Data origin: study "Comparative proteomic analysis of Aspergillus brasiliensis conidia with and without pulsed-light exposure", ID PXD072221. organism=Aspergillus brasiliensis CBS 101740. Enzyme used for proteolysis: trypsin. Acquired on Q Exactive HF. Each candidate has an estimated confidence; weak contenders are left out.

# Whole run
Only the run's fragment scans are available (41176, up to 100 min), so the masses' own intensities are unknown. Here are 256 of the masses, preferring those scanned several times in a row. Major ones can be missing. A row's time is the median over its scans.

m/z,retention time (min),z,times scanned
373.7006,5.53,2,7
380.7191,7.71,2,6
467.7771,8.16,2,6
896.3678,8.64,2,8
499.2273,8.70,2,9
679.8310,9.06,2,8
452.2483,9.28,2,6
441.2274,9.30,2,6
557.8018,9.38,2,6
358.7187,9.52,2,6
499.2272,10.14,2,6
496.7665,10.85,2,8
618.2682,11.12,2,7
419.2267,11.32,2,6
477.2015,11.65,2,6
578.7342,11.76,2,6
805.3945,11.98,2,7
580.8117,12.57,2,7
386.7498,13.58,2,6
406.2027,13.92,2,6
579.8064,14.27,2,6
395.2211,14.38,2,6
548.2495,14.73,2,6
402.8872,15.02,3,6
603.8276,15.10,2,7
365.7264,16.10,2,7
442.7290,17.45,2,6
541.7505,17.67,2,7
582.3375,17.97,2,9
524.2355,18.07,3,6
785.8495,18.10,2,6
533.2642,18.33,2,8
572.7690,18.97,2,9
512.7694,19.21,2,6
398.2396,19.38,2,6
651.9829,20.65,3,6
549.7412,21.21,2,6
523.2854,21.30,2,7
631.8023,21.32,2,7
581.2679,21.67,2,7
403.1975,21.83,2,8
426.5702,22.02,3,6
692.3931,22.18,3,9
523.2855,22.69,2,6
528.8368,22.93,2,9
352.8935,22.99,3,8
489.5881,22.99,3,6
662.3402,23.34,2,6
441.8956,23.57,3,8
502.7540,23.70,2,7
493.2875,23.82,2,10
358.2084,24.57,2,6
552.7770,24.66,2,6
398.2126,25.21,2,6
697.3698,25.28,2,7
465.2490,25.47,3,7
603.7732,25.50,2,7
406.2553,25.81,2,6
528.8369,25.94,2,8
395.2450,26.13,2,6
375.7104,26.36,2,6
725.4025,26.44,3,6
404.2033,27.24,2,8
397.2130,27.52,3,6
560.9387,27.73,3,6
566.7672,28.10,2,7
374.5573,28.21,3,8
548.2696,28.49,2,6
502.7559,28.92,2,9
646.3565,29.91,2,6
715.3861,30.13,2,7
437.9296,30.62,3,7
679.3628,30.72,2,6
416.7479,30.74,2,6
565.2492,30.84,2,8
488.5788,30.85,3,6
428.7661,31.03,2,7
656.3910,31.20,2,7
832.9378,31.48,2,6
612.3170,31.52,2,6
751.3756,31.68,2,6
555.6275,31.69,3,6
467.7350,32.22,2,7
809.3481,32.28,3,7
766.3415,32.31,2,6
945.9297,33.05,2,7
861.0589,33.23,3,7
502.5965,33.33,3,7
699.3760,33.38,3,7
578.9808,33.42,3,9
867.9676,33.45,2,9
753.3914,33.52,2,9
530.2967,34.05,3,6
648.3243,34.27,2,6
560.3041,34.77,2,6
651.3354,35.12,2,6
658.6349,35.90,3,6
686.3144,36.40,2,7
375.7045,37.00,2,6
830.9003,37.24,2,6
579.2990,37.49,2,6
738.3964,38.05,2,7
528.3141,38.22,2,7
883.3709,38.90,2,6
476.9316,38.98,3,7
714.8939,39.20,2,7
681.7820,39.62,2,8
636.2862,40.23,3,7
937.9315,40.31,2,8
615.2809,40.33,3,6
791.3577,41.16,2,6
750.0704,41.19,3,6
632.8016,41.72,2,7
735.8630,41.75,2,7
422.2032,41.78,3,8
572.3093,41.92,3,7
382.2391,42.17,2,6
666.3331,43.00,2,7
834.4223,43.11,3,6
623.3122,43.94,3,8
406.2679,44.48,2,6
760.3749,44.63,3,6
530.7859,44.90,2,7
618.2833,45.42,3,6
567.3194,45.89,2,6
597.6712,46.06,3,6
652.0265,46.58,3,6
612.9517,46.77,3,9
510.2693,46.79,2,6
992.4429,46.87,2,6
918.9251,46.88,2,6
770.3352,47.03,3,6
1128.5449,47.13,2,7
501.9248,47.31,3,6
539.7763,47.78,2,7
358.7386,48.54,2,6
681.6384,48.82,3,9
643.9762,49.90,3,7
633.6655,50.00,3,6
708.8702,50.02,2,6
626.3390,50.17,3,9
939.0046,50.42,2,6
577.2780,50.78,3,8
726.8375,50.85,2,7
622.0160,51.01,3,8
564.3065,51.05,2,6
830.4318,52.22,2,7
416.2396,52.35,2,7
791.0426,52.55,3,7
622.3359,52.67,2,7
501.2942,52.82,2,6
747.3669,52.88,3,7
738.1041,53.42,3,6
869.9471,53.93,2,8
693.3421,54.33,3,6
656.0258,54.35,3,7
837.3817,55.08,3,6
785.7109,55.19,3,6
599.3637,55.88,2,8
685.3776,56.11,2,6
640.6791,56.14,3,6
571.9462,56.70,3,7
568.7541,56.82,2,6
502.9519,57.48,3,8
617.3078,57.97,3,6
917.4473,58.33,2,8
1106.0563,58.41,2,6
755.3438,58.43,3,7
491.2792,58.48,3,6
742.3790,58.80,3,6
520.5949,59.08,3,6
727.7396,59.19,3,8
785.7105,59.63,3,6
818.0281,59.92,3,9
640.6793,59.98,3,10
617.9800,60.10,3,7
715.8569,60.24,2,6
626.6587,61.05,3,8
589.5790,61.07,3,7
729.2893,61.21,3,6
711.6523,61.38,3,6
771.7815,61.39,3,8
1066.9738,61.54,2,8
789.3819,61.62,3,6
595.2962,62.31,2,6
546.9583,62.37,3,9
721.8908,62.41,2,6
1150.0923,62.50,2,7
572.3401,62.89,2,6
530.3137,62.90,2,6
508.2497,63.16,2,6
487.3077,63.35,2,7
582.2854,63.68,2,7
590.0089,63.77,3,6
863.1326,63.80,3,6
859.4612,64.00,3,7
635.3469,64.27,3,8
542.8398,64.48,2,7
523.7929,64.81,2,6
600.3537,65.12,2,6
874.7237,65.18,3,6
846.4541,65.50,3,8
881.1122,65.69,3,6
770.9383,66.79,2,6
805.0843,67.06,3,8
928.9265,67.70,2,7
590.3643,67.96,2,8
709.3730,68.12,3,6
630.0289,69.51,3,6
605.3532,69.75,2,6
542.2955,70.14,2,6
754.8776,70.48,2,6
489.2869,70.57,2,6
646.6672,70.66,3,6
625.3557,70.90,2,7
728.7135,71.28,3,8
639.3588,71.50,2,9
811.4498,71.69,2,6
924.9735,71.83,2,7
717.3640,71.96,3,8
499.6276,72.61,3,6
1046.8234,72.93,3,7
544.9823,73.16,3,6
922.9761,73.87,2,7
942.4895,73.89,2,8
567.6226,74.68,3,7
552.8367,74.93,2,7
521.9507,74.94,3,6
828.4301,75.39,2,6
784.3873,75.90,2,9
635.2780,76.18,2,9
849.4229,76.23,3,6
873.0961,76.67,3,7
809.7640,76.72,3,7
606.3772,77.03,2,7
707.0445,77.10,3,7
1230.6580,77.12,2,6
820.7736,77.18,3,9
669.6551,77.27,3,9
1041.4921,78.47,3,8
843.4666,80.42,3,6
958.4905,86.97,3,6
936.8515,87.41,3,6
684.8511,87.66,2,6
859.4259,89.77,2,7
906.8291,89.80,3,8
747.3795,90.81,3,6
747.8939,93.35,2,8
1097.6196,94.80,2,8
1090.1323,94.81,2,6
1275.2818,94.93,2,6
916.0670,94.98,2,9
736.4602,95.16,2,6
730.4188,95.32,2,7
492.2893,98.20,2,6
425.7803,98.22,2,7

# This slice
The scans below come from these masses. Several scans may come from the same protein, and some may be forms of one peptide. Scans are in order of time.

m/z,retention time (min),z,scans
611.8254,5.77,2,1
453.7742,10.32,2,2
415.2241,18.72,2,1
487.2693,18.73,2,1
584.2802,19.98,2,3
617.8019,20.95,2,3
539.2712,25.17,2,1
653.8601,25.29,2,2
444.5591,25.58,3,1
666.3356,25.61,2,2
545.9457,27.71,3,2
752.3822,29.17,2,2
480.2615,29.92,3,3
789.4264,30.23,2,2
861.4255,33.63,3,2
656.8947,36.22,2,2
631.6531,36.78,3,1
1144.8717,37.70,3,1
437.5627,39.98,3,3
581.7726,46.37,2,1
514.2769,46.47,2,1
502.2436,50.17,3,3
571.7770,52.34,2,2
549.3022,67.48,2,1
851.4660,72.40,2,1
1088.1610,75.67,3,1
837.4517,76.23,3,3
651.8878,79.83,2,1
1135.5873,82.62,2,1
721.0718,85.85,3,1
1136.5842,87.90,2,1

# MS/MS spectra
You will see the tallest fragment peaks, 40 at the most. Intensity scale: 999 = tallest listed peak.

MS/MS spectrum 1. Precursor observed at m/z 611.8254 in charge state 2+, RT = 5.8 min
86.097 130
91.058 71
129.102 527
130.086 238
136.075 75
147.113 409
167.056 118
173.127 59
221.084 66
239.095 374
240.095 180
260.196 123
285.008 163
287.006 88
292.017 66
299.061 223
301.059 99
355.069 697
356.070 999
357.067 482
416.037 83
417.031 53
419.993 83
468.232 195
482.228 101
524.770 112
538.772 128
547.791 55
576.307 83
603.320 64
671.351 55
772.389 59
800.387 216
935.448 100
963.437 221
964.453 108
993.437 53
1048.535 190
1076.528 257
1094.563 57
Explained peaks:
  147.113 y1
  260.196 y2
  1094.563 y8
  547.791 y8 2+
  576.307 y9 2+
  671.351 b6
  800.387 b7
  963.437 b8
  482.228 b8 2+
  1076.528 b9
  538.772 b9 2+
  129.102 y1-H2O
  130.086 y1-NH3
  772.389 a7
  935.448 a8
  1048.535 a9
  603.320 precursor-NH3 2+
  86.097 imm. L/I
  136.075 imm. Y
Call: AGKEREEYLK
Chance of being right: 99%
Protein: 5-methyltetrahydropteroyltriglutamate--homocysteine S-methyltransferase (ASPBRDRAFT_31046, A0A1L9UI03)

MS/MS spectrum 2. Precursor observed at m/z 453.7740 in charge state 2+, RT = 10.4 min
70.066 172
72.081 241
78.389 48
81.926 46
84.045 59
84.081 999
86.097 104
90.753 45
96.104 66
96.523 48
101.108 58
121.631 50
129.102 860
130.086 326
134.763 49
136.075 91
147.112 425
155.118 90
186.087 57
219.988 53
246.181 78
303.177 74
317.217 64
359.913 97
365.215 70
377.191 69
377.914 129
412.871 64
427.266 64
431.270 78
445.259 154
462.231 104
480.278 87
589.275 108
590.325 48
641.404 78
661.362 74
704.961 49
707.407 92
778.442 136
Explained peaks:
  147.112 y1
  246.181 y2
  317.217 y3
  480.278 y4
  707.407 y6
  778.442 y7
  427.266 b4
  590.325 b5
  661.362 b6
  129.102 y1-H2O
  130.086 y1-NH3
  101.108 a1
  445.259 precursor-NH3 2+
  462.231 internal ANLY
  72.081 imm. V
  84.081 imm. K-NH3
  86.097 imm. L/I
  136.075 imm. Y
Call: KANLYAVK
Chance of being right: 99%
Protein: Peptidase S8/S53 domain-containing protein (ASPBRDRAFT_54314, A0A1L9ULD7)

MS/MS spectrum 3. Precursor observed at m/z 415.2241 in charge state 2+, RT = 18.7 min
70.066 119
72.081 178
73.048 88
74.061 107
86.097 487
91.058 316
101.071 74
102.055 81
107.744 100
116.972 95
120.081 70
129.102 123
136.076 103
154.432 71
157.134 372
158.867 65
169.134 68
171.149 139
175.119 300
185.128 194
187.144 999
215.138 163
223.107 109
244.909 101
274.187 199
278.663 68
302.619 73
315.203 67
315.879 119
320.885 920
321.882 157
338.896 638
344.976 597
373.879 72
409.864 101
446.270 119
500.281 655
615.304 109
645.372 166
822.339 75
Explained peaks:
  175.119 y1
  274.187 y2
  500.281 y4
  615.304 y5
  215.138 b2
  74.061 a1
  187.144 a2
  70.066 imm. P
  72.081 imm. V
  86.097 imm. L/I
  102.055 imm. E
Call: TLDPEVR
Chance of being right: 90%
Protein: 5-methyltetrahydropteroyltriglutamate--homocysteine S-methyltransferase (ASPBRDRAFT_31046, A0A1L9UI03)

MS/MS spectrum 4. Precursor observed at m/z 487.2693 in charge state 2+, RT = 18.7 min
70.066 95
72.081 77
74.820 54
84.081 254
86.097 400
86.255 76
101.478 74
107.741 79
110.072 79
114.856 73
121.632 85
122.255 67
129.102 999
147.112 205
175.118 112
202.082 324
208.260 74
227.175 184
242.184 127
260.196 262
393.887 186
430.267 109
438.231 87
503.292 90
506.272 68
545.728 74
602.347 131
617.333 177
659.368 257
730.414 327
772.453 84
Explained peaks:
  147.112 y1
  260.196 y2
  602.347 y6
  659.368 y7
  772.453 y8
  202.082 b2
  129.102 y1-H2O
  242.184 y2-H2O
  70.066 imm. P
  84.081 imm. K-NH3
  86.097 imm. L/I
Call: SNLGPSGTLK
Chance of being right: 99%
Protein: T-complex protein 1 subunit zeta (ASPBRDRAFT_177973, A0A1L9UK54)

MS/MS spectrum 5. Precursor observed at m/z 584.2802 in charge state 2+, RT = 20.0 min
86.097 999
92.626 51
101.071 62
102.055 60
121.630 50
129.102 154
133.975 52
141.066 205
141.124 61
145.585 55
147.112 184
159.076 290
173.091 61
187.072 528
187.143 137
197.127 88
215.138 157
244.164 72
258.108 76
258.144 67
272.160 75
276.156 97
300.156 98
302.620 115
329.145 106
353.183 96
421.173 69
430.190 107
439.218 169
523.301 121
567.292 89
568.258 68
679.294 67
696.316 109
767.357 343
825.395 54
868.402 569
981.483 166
Explained peaks:
  147.112 y1
  276.156 y2
  439.218 y3
  568.258 y4
  696.316 y5
  767.357 y6
  868.402 y7
  981.483 y8
  187.072 b2
  300.156 b3
  129.102 y1-H2O
  258.144 y2-H2O
  679.294 y5-NH3
  159.076 a2
  272.160 a3
  173.091 internal TA
  187.143 internal IT-CO
  197.127 internal IT-H2O
  215.138 internal IT
  258.108 internal QE
  329.145 internal AQE
  421.173 internal QEY
  430.190 internal TAQE
  86.097 imm. L/I
  101.071 imm. Q
  102.055 imm. E
Call: GEITAQEYEK
Chance of being right: 99%
Protein: 5-methyltetrahydropteroyltriglutamate--homocysteine S-methyltransferase (ASPBRDRAFT_31046, A0A1L9UI03)

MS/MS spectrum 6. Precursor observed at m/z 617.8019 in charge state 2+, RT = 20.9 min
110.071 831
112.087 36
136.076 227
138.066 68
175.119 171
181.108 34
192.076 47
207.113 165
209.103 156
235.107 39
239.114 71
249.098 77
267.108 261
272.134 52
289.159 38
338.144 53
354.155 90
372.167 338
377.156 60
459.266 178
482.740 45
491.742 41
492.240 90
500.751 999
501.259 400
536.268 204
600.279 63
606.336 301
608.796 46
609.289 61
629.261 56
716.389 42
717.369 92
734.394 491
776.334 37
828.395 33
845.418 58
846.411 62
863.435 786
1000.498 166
Explained peaks:
  175.119 y1
  289.159 y2
  459.266 y4
  606.336 y5
  734.394 y6
  863.435 y7
  1000.498 y8
  500.751 y8 2+
  536.268 y9 2+
  235.107 b2
  372.167 b3
  629.261 b5
  776.334 b6
  272.134 y2-NH3
  717.369 y6-NH3
  845.418 y7-H2O
  846.411 y7-NH3
  491.742 y8-H2O 2+
  492.240 y8-NH3 2+
  354.155 b3-H2O
  207.113 a2
  608.796 precursor-H2O 2+
  609.289 precursor-NH3 2+
  181.108 internal AH-CO
  209.103 internal AH
  239.114 internal HE-CO
  249.098 internal HE-H2O
  267.108 internal HE
  338.144 internal AHE
  110.071 imm. H
  112.087 imm. R-NH3
  136.076 imm. Y
Call: YAHEQFGLNR
Chance of being right: 99%
Protein: Transketolase (ASPBRDRAFT_194499, A0A1L9UPI5)

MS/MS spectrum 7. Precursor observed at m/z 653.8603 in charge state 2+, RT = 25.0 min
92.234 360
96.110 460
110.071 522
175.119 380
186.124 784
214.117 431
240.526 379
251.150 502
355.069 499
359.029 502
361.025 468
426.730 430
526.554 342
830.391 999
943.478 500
Explained peaks:
  175.119 y1
  830.391 y7
  943.478 y8
  110.071 imm. H
Call: LIHLAPEETQR
Chance of being right: 70%
Other contenders: another sequence or form (confidence 30%)
Protein: TATA-binding protein interacting (TIP20) domain-containing protein (ASPBRDRAFT_111874, A0A1L9V0S9), if the peptide is right

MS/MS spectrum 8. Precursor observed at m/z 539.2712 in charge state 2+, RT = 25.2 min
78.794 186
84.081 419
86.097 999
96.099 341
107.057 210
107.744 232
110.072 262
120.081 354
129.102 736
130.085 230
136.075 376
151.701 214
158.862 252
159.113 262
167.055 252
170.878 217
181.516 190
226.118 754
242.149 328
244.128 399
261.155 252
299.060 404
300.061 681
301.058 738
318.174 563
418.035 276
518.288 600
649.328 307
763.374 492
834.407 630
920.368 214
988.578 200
Explained peaks:
  261.155 y3
  318.174 y4
  518.288 y6
  649.328 y7
  763.374 y8
  834.407 y9
  244.128 b3
  129.102 y1-H2O
  130.085 y1-NH3
  226.118 b3-H2O
  84.081 imm. K-NH3
  86.097 imm. L/I
Call: GSVANMSLGGGK
Chance of being right: 99%
Protein: Peptidase S8/S53 domain-containing protein (ASPBRDRAFT_54314, A0A1L9ULD7)

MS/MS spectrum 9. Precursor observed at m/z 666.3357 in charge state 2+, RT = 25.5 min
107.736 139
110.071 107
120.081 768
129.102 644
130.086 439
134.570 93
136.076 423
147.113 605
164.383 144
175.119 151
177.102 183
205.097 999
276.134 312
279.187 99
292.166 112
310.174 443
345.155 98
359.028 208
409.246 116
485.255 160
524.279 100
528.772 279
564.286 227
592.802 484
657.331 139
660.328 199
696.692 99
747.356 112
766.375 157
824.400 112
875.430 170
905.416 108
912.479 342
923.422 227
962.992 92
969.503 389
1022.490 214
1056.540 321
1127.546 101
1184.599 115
Explained peaks:
  147.113 y1
  310.174 y2
  409.246 y3
  524.279 y4
  912.479 y7
  969.503 y8
  485.255 y8 2+
  1056.540 y9
  528.772 y9 2+
  564.286 y10 2+
  1184.599 y11
  592.802 y11 2+
  205.097 b2
  276.134 b3
  923.422 b9
  1022.490 b10
  129.102 y1-H2O
  130.086 y1-NH3
  292.166 y2-H2O
  345.155 b4-H2O
  905.416 b9-H2O
  177.102 a2
  657.331 precursor-H2O 2+
  766.375 internal PYKDVY
  120.081 imm. F
  136.076 imm. Y
Call: FGASGPYKDVYK
Chance of being right: 99%
Protein: Transketolase (ASPBRDRAFT_194499, A0A1L9UPI5)

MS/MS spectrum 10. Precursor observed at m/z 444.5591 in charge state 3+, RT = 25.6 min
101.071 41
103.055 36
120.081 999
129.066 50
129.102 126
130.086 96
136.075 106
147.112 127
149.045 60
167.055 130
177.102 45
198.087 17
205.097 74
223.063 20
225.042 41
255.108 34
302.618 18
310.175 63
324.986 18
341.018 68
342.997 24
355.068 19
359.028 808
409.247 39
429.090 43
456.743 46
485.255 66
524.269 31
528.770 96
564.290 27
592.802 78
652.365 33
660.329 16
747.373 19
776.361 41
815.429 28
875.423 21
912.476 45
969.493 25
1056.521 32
The same neutral mass as scan 9, in a different charge state and at about the same time. Recurring here: scan 9's y4, y7, y8, y8 2+, y9, y9 2+, y10 2+ and y11 2+.
Explained peaks:
  147.112 y1
  310.175 y2
  409.247 y3
  524.269 y4
  652.365 y5
  815.429 y6
  912.476 y7
  456.743 y7 2+
  969.493 y8
  485.255 y8 2+
  1056.521 y9
  528.770 y9 2+
  564.290 y10 2+
  592.802 y11 2+
  205.097 b2
  129.102 y1-H2O
  130.086 y1-NH3
  177.102 a2
  101.071 internal GA-CO
  129.066 internal GA
  120.081 imm. F
  136.075 imm. Y
Call: FGASGPYKDVYK
Chance of being right: 99%
Protein: Transketolase (ASPBRDRAFT_194499, A0A1L9UPI5)

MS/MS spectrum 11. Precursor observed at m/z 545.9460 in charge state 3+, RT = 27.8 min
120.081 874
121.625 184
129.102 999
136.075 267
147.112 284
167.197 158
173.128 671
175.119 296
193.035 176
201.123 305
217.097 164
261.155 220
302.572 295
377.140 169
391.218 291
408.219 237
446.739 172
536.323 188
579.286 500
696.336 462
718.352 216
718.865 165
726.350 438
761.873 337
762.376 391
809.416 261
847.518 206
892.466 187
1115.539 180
Explained peaks:
  147.112 y1
  261.155 y2
  408.219 y3
  579.286 y5
  726.350 y6
  718.352 y12 2+
  761.873 y13 2+
  201.123 b2
  696.336 b6
  809.416 b7
  129.102 y1-H2O
  892.466 b8-H2O
  446.739 b8-H2O 2+
  173.128 a2
  120.081 imm. F
  762.376 y13 2+ 13C
Call: ISHRDSLTFGNFNK
Chance of being right: 99%
Protein: Peptidase S8/S53 domain-containing protein (ASPBRDRAFT_54314, A0A1L9ULD7)

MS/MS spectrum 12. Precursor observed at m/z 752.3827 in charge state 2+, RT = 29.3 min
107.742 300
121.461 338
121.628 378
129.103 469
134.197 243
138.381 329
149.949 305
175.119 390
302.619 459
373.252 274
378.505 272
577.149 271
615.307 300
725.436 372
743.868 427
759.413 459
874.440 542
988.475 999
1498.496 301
Explained peaks:
  175.119 y1
  373.252 y3
  759.413 y6
  874.440 y7
  988.475 y8
  743.868 precursor-NH3 2+
Call: ATTNKNDWEAVVR
Chance of being right: 90%
Protein: DJ-1/PfpI domain-containing protein (ASPBRDRAFT_81985, A0A1L9UMH2)

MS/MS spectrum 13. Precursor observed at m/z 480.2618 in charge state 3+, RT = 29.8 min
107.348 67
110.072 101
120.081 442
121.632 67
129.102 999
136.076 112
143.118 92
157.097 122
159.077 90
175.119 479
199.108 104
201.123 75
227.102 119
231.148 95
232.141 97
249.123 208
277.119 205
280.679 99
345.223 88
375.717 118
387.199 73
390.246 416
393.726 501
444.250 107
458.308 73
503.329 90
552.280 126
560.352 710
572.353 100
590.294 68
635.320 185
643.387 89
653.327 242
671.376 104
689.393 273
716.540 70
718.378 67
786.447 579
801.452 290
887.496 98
Explained peaks:
  175.119 y1
  390.246 y3
  503.329 y4
  560.352 y5
  280.679 y5 2+
  689.393 y6
  786.447 y7
  393.726 y7 2+
  887.496 y8
  444.250 y8 2+
  552.280 b4
  653.327 b5
  671.376 y6-H2O
  387.199 b3-H2O
  635.320 b5-H2O
  199.108 internal TP
  201.123 internal IS
  227.102 internal PE
  249.123 internal FT
  277.119 internal FE
  120.081 imm. F
Call: KFEFTPEGISKR
Chance of being right: 99%
Protein: Transketolase (ASPBRDRAFT_194499, A0A1L9UPI5)

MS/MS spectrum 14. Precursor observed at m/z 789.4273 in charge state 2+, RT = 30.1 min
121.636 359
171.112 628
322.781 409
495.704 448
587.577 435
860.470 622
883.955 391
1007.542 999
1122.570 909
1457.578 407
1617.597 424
Explained peaks:
  860.470 y7
  1007.542 y8
  1122.570 y9
  171.112 b2
Call: AVATIDFYKGHTVR
Chance of being right: 90%
Protein: Transketolase (ASPBRDRAFT_194499, A0A1L9UPI5)

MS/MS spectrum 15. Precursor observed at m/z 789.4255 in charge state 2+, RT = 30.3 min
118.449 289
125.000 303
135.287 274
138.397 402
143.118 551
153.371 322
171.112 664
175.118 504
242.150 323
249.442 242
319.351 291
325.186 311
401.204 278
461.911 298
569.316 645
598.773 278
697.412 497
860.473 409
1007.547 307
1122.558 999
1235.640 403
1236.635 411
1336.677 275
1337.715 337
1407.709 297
Same precursor as scan 14 and at about the same time. Recurring here: that scan's b2, y7, y8 and y9.
Explained peaks:
  175.118 y1
  569.316 y5
  697.412 y6
  860.473 y7
  1007.547 y8
  1122.558 y9
  1235.640 y10
  1336.677 y11
  171.112 b2
  242.150 b3
  325.186 b4-H2O
  143.118 a2
  401.204 internal ATID
  1236.635 y10 13C
Call: AVATIDFYKGHTVR
Chance of being right: 99%
Protein: Transketolase (ASPBRDRAFT_194499, A0A1L9UPI5)

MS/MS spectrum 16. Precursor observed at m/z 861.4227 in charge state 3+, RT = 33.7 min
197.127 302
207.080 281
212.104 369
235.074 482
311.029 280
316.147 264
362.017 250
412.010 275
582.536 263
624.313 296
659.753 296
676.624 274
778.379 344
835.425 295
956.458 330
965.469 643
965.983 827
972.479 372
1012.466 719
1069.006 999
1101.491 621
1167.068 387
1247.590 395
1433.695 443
Explained peaks: none
Call: no peptide assigned

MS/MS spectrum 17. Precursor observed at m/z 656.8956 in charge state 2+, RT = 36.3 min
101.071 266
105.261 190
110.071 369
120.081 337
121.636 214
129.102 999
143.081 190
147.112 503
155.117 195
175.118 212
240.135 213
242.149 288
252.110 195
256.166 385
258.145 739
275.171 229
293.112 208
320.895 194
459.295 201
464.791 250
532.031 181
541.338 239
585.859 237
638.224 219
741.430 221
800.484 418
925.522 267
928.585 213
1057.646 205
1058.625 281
Explained peaks:
  147.112 y1
  275.171 y2
  459.295 y4
  800.484 y7
  928.585 y8
  464.791 y8 2+
  1057.646 y9
  585.859 y10 2+
  143.081 b2
  256.166 b3
  925.522 b9
  129.102 y1-H2O
  258.145 y2-NH3
  242.149 internal IQ
  101.071 imm. Q
Call: AAIEKVELAIQK
Chance of being right: 99%
Protein: 5-methyltetrahydropteroyltriglutamate--homocysteine S-methyltransferase (ASPBRDRAFT_31046, A0A1L9UI03)

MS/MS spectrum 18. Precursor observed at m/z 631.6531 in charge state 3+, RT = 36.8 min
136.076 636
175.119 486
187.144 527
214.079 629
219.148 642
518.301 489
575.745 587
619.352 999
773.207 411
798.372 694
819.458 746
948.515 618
Explained peaks:
  175.119 y1
  518.301 y4
  619.352 y5
  819.458 y7
  948.515 y8
  798.372 b9
Call: STGHGASSLFESLTSQKR
Chance of being right: 90%
Protein: Uncharacterized protein (ASPBRDRAFT_44218, A0A1L9UHZ8)

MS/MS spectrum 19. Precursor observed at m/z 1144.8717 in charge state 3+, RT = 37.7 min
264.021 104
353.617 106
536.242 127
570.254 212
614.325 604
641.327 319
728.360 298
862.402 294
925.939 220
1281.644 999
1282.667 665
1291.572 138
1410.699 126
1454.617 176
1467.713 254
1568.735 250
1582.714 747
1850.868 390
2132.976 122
Explained peaks:
  614.325 y5
  728.360 y6
  1281.644 y12
  641.327 y12 2+
  1410.699 y13
  1467.713 y14
  1568.735 y15
  1850.868 y18
  925.939 y18 2+
  536.242 b5
  862.402 b9
  1291.572 b14
  1454.617 b15
  1582.714 b16
Call: AETHPPGTAPASSSYQPNATGEPGSQALNPNVER
Chance of being right: 90%
Protein: Uncharacterized protein (ASPBRDRAFT_452865, A0A1L9US92)

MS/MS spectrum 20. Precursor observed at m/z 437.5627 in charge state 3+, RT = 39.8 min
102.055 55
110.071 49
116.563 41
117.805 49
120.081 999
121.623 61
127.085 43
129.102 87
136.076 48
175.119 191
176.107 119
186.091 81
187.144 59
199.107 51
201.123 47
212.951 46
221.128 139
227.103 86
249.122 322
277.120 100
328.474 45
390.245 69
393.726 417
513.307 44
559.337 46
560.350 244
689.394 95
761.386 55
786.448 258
Compared with scan 13, the neutral mass is about 128.10 Da lighter. Shared peaks include scan 13's y1, y3, y5, y6, y7 and y7 2+.
Explained peaks:
  175.119 y1
  390.245 y3
  560.350 y5
  689.394 y6
  786.448 y7
  393.726 y7 2+
  277.120 b2
  249.122 a2
  199.107 internal TP
  201.123 internal IS
  227.103 internal PE
  102.055 imm. E
  120.081 imm. F
Call: FEFTPEGISKR
Chance of being right: 99%
Protein: Transketolase (ASPBRDRAFT_194499, A0A1L9UPI5)

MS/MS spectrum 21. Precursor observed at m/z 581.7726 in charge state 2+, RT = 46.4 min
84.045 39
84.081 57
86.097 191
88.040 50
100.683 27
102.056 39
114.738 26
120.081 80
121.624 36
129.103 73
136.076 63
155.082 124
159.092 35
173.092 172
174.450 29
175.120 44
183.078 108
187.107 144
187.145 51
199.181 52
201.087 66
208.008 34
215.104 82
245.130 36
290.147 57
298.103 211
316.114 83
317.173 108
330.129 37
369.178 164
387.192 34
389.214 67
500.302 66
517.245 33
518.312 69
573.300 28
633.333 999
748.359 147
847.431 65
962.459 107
Explained peaks:
  290.147 y2
  389.214 y3
  633.333 y5
  317.173 y5 2+
  748.359 y6
  847.431 y7
  962.459 y8
  517.245 y9 2+
  201.087 b2
  316.114 b3
  183.078 b2-H2O
  298.103 b3-H2O
  102.056 a1
  173.092 a2
  187.107 internal DV-CO
  215.104 internal DV
  245.130 internal PF
  330.129 internal DVD
  84.045 imm. E-H2O
  88.040 imm. D
  120.081 imm. F
Call: EADVDPFVRD
Chance of being right: 99%
Protein: DJ-1/PfpI domain-containing protein (ASPBRDRAFT_81985, A0A1L9UMH2)

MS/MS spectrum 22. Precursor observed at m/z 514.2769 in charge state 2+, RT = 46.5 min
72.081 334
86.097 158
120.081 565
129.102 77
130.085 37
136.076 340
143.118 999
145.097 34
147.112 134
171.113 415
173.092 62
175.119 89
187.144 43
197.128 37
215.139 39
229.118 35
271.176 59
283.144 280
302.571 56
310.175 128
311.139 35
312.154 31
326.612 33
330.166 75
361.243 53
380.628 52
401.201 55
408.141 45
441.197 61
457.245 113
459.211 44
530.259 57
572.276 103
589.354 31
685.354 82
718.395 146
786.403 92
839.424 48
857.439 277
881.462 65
Against scan 15, the neutral mass is about 550.30 Da lighter. Shared peaks include that scan's b2. Shifted by that mass: that scan's y6 to 147.112 (y1 here), y7 to 310.175 (y2 here), y8 to 457.245 (y3 here), y10 to 685.354 (y5 here).
Explained peaks:
  147.112 y1
  310.175 y2
  457.245 y3
  572.276 y4
  685.354 y5
  786.403 y6
  857.439 y7
  171.113 b2
  129.102 y1-H2O
  130.085 y1-NH3
  839.424 y7-H2O
  143.118 a2
  145.097 internal AT-CO
  173.092 internal AT
  187.144 internal TI-CO
  197.128 internal TI-H2O
  215.139 internal TI
  229.118 internal ID
  312.154 internal TID-H2O
  330.166 internal TID
  401.201 internal ATID
  72.081 imm. V
  86.097 imm. L/I
  120.081 imm. F
  136.076 imm. Y
Call: AVATIDFYK
Chance of being right: 99%
Protein: Transketolase (ASPBRDRAFT_194499, A0A1L9UPI5)
Likely also present: FYEDITIK/2 at m/z 514.77, with b2 311.139, y3 361.243, y5 589.354, y6 718.395, y7 881.462

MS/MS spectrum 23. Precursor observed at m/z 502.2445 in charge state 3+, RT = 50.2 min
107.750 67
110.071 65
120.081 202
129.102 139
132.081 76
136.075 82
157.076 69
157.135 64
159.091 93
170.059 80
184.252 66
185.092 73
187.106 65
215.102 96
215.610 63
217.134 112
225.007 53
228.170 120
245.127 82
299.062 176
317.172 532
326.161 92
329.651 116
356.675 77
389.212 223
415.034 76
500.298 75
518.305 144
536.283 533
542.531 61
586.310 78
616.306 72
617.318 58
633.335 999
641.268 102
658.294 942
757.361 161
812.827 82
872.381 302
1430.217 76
Compared with scan 21, the neutral mass is about 342.18 Da heavier. Recurring here: that scan's y3, y5 and y5 2+. Shifted by that mass: scan 21's b3 to 658.294 (b5 here).
Explained peaks:
  389.212 y3
  536.283 y4
  633.335 y5
  317.172 y5 2+
  658.294 b5
  329.651 b5 2+
  757.361 b6
  872.381 b7
  616.306 y5-NH3
  326.161 b2-NH3
  641.268 b5-NH3
  187.106 internal DV-CO
  215.102 internal DV
  217.134 internal PF-CO
  245.127 internal PF
  500.298 internal PFVR
  120.081 imm. F
  159.091 imm. W
Call: WREADVDPFVRD
Chance of being right: 90%
Protein: DJ-1/PfpI domain-containing protein (ASPBRDRAFT_81985, A0A1L9UMH2)

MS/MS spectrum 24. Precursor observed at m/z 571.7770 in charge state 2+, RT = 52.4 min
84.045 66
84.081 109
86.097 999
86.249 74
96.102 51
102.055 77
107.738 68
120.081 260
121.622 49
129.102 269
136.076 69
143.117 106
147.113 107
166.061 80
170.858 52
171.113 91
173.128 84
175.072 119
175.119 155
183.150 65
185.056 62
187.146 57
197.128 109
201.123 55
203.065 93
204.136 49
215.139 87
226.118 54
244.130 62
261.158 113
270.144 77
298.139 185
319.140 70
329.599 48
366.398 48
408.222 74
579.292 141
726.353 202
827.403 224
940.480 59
Relative to scan 11, this peptide measures about 493.28 Da lighter. Shared peaks include that scan's y1, y2, y3, y5 and y6. Moved by the same mass: scan 11's b6 to 203.065 (b2 here).
Explained peaks:
  147.113 y1
  261.158 y2
  408.222 y3
  579.292 y5
  726.353 y6
  827.403 y7
  940.480 y8
  203.065 b2
  129.102 y1-H2O
  244.130 y2-NH3
  185.056 b2-H2O
  298.139 b3-H2O
  175.072 a2
  173.128 internal SL-CO
  187.146 internal LT-CO
  197.128 internal LT-H2O
  201.123 internal SL
  215.139 internal LT
  319.140 internal FGN
  84.081 imm. K-NH3
  86.097 imm. L/I
  120.081 imm. F
Call: DSLTFGNFNK
Chance of being right: 99%
Protein: Peptidase S8/S53 domain-containing protein (ASPBRDRAFT_54314, A0A1L9ULD7)

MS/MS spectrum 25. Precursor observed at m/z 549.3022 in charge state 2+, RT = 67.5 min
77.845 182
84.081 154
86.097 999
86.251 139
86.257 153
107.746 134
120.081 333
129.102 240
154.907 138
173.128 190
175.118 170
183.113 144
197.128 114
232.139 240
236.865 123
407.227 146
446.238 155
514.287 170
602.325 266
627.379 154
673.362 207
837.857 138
Explained peaks:
  175.118 y1
  232.139 y2
  446.238 y4
  602.325 y6
  673.362 y7
  407.227 b4-H2O
  197.128 a2
  86.097 imm. L/I
Call: [-17.0265]-QILSAGVVDGR
Chance of being right: 99%
Protein: 5-methyltetrahydropteroyltriglutamate--homocysteine S-methyltransferase (ASPBRDRAFT_31046, A0A1L9UI03)

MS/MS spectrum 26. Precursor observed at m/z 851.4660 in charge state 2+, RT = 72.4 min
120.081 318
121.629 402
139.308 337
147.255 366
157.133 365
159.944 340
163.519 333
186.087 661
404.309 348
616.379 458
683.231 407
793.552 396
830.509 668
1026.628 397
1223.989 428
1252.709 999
Explained peaks:
  616.379 y5
  830.509 y7
  186.087 b2
  1026.628 y9-CH4SO
Call: ANVTPEM[+15.9949]LTLLSQLR
Chance of being right: 60%
Other contenders: another sequence or form (confidence 40%)
Protein: Phosphomannomutase (ASPBRDRAFT_56532, A0A1L9UGP3), if the peptide is right

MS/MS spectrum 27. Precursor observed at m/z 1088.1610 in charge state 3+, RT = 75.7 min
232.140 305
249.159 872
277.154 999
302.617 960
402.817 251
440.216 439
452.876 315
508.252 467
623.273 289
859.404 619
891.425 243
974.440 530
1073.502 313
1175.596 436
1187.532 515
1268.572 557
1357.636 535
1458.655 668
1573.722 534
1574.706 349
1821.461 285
Explained peaks:
  232.140 y2
  508.252 y4
  623.273 y5
  859.404 y7
  974.440 y8
  1073.502 y9
  1187.532 y10
  1357.636 y12
  1573.722 y14
  1268.572 y24 2+
  277.154 b2
  440.216 b3
  249.159 a2
Call: YLYASEGGEGVDAYTIDTGINVDHVDFEGR
Chance of being right: 90%
Protein: Peptidase S8/S53 domain-containing protein (ASPBRDRAFT_54314, A0A1L9ULD7)

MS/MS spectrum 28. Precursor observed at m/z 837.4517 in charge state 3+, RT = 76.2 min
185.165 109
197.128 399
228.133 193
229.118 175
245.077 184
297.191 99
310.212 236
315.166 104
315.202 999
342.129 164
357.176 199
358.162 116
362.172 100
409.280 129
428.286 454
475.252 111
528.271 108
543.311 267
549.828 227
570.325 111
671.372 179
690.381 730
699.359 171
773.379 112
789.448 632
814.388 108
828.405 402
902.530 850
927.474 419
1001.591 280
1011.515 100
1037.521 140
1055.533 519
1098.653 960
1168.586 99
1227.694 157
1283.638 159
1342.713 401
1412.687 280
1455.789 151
Explained peaks:
  315.202 y3
  428.286 y4
  543.311 y5
  690.381 y6
  789.448 y7
  902.530 y8
  1001.591 y9
  1098.653 y10
  549.828 y10 2+
  1227.694 y11
  1342.713 y12
  1455.789 y13
  570.325 b6
  699.359 b7
  828.405 b8
  927.474 b9
  1055.533 b10
  528.271 b10 2+
  1283.638 b12
  1412.687 b13
  297.191 y3-H2O
  1037.521 b10-H2O
  671.372 a7
  197.128 internal PV
  228.133 internal VQ
  229.118 internal EV
  245.077 internal DE
  310.212 internal PVL
  342.129 internal DEP
  357.176 internal EVQ
  358.162 internal EEV
  362.172 internal VFD
  409.280 internal PVLV
  475.252 internal LVFD
Call: LKEAGAEEVQIDEPVLVFDLPAK
Chance of being right: 99%
Protein: 5-methyltetrahydropteroyltriglutamate--homocysteine S-methyltransferase (ASPBRDRAFT_31046, A0A1L9UI03)

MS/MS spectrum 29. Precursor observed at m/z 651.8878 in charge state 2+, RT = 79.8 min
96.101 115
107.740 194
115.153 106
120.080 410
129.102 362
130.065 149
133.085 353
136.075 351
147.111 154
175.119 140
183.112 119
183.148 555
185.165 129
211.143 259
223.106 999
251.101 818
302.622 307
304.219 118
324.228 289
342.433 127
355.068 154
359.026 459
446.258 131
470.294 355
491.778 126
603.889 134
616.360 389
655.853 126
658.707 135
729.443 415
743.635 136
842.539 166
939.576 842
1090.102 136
Explained peaks:
  147.111 y1
  446.258 y4
  616.360 y6
  729.443 y7
  842.539 y8
  939.576 y9
  470.294 y9 2+
  251.101 b2
  129.102 y1-H2O
  223.106 a2
  183.148 internal LP-CO
  211.143 internal LP
  324.228 internal LPI
  136.075 imm. Y
Call: SYLPIILGGLEK
Chance of being right: 99%
Protein: TATA-binding protein interacting (TIP20) domain-containing protein (ASPBRDRAFT_111874, A0A1L9V0S9)

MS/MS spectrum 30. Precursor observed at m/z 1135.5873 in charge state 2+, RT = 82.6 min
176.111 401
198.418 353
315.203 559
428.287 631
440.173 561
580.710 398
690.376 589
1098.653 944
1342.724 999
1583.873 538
Explained peaks:
  315.203 y3
  428.287 y4
  690.376 y6
  1098.653 y10
  1342.724 y12
  1583.873 y14
  440.173 b5-H2O
Call: EAGAEEVQIDEPVLVFDLPAK at M+1
Chance of being right: 90%
Protein: 5-methyltetrahydropteroyltriglutamate--homocysteine S-methyltransferase (ASPBRDRAFT_31046, A0A1L9UI03)

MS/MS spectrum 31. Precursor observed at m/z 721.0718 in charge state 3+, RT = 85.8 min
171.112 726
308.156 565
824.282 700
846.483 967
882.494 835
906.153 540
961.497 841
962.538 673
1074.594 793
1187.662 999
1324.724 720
Explained peaks:
  846.483 y7
  961.497 y8
  1074.594 y9
  1187.662 y10
  1324.724 y11
  171.112 b2
Call: GLLDPLEVHLLDFPNISIR
Chance of being right: 90%
Protein: JAB1/MPN/MOV34 metalloenzyme domain-containing protein (ASPBRDRAFT_42518, A0A1L9UME2)

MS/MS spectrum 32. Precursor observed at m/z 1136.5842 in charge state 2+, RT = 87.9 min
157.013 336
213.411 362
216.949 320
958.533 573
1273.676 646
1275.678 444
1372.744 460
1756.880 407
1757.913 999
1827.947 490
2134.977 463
Explained peaks:
  958.533 y9
  1273.676 y12
  1372.744 y13
  1827.947 y17
Call: EVDVAPTWVSEVTAELGAQLR at M+2
Chance of being right: 60%
Other contenders: another sequence or form (confidence 40%)
Protein: TATA-binding protein interacting (TIP20) domain-containing protein (ASPBRDRAFT_111874, A0A1L9V0S9), if the peptide is right

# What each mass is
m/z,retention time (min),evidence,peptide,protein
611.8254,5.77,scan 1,AGKEREEYLK,5-methyltetrahydropteroyltriglutamate--homocysteine S-methyltransferase (A0A1L9UI03)
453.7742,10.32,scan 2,KANLYAVK,Peptidase S8/S53 domain-containing protein (A0A1L9ULD7)
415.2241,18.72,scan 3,TLDPEVR,5-methyltetrahydropteroyltriglutamate--homocysteine S-methyltransferase (A0A1L9UI03)
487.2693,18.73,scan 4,SNLGPSGTLK,T-complex protein 1 subunit zeta (A0A1L9UK54)
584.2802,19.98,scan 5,GEITAQEYEK,5-methyltetrahydropteroyltriglutamate--homocysteine S-methyltransferase (A0A1L9UI03)
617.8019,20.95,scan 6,YAHEQFGLNR,Transketolase (A0A1L9UPI5)
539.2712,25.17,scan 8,GSVANMSLGGGK,Peptidase S8/S53 domain-containing protein (A0A1L9ULD7)
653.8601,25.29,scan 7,LIHLAPEETQR (uncertain),"TATA-binding protein interacting (TIP20) domain-containing protein (A0A1L9V0S9), if the peptide is right"
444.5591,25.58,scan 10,FGASGPYKDVYK,Transketolase (A0A1L9UPI5)
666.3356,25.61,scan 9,FGASGPYKDVYK,Transketolase (A0A1L9UPI5)
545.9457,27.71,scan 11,ISHRDSLTFGNFNK,Peptidase S8/S53 domain-containing protein (A0A1L9ULD7)
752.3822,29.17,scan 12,ATTNKNDWEAVVR,DJ-1/PfpI domain-containing protein (A0A1L9UMH2)
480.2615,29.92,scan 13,KFEFTPEGISKR,Transketolase (A0A1L9UPI5)
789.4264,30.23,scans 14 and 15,AVATIDFYKGHTVR,Transketolase (A0A1L9UPI5)
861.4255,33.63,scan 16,unknown,-
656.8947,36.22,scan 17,AAIEKVELAIQK,5-methyltetrahydropteroyltriglutamate--homocysteine S-methyltransferase (A0A1L9UI03)
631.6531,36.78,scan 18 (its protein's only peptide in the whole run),STGHGASSLFESLTSQKR,Uncharacterized protein (A0A1L9UHZ8) (rests on one peptide)
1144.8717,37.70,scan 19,AETHPPGTAPASSSYQPNATGEPGSQALNPNVER,Uncharacterized protein (A0A1L9US92)
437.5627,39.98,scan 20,FEFTPEGISKR,Transketolase (A0A1L9UPI5)
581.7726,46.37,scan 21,EADVDPFVRD,DJ-1/PfpI domain-containing protein (A0A1L9UMH2)
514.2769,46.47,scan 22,AVATIDFYK,Transketolase (A0A1L9UPI5)
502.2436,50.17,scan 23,WREADVDPFVRD,DJ-1/PfpI domain-containing protein (A0A1L9UMH2)
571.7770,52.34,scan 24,DSLTFGNFNK,Peptidase S8/S53 domain-containing protein (A0A1L9ULD7)
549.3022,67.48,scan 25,[-17.0265]-QILSAGVVDGR,5-methyltetrahydropteroyltriglutamate--homocysteine S-methyltransferase (A0A1L9UI03)
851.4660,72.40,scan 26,ANVTPEM[+15.9949]LTLLSQLR (uncertain),"Phosphomannomutase (A0A1L9UGP3), if the peptide is right"
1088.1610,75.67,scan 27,YLYASEGGEGVDAYTIDTGINVDHVDFEGR,Peptidase S8/S53 domain-containing protein (A0A1L9ULD7)
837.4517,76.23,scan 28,LKEAGAEEVQIDEPVLVFDLPAK,5-methyltetrahydropteroyltriglutamate--homocysteine S-methyltransferase (A0A1L9UI03)
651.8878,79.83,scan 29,SYLPIILGGLEK,TATA-binding protein interacting (TIP20) domain-containing protein (A0A1L9V0S9)
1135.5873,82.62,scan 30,EAGAEEVQIDEPVLVFDLPAK at M+1,5-methyltetrahydropteroyltriglutamate--homocysteine S-methyltransferase (A0A1L9UI03)
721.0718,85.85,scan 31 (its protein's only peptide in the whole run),GLLDPLEVHLLDFPNISIR,JAB1/MPN/MOV34 metalloenzyme domain-containing protein (A0A1L9UME2) (rests on one peptide)
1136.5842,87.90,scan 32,EVDVAPTWVSEVTAELGAQLR at M+2 (uncertain),"TATA-binding protein interacting (TIP20) domain-containing protein (A0A1L9V0S9), if the peptide is right"

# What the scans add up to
- Scans 1, 3, 5, 17, 25, 28 and 30: 7 peptides of 5-methyltetrahydropteroyltriglutamate--homocysteine S-methyltransferase (ASPBRDRAFT_31046, A0A1L9UI03). These scans cover residues 204-226, 295-305, 314-325, 351-357, 467-476 and 628-637 of its 774 residues.
- Scans 2, 8, 11, 24 and 27: 5 peptides of Peptidase S8/S53 domain-containing protein (ASPBRDRAFT_54314, A0A1L9ULD7). These scans cover residues 151-194, 231-238 and 279-290 of its 538 residues.
- Scans 6, 9, 10, 13, 14, 15, 20 and 22: 6 peptides of Transketolase (ASPBRDRAFT_194499, A0A1L9UPI5). These scans cover residues 626-673 of its 684 residues.
- Scans 12, 21 and 23: 3 peptides of DJ-1/PfpI domain-containing protein (ASPBRDRAFT_81985, A0A1L9UMH2). These scans cover residues 144-156 and 214-225 of its 225 residues.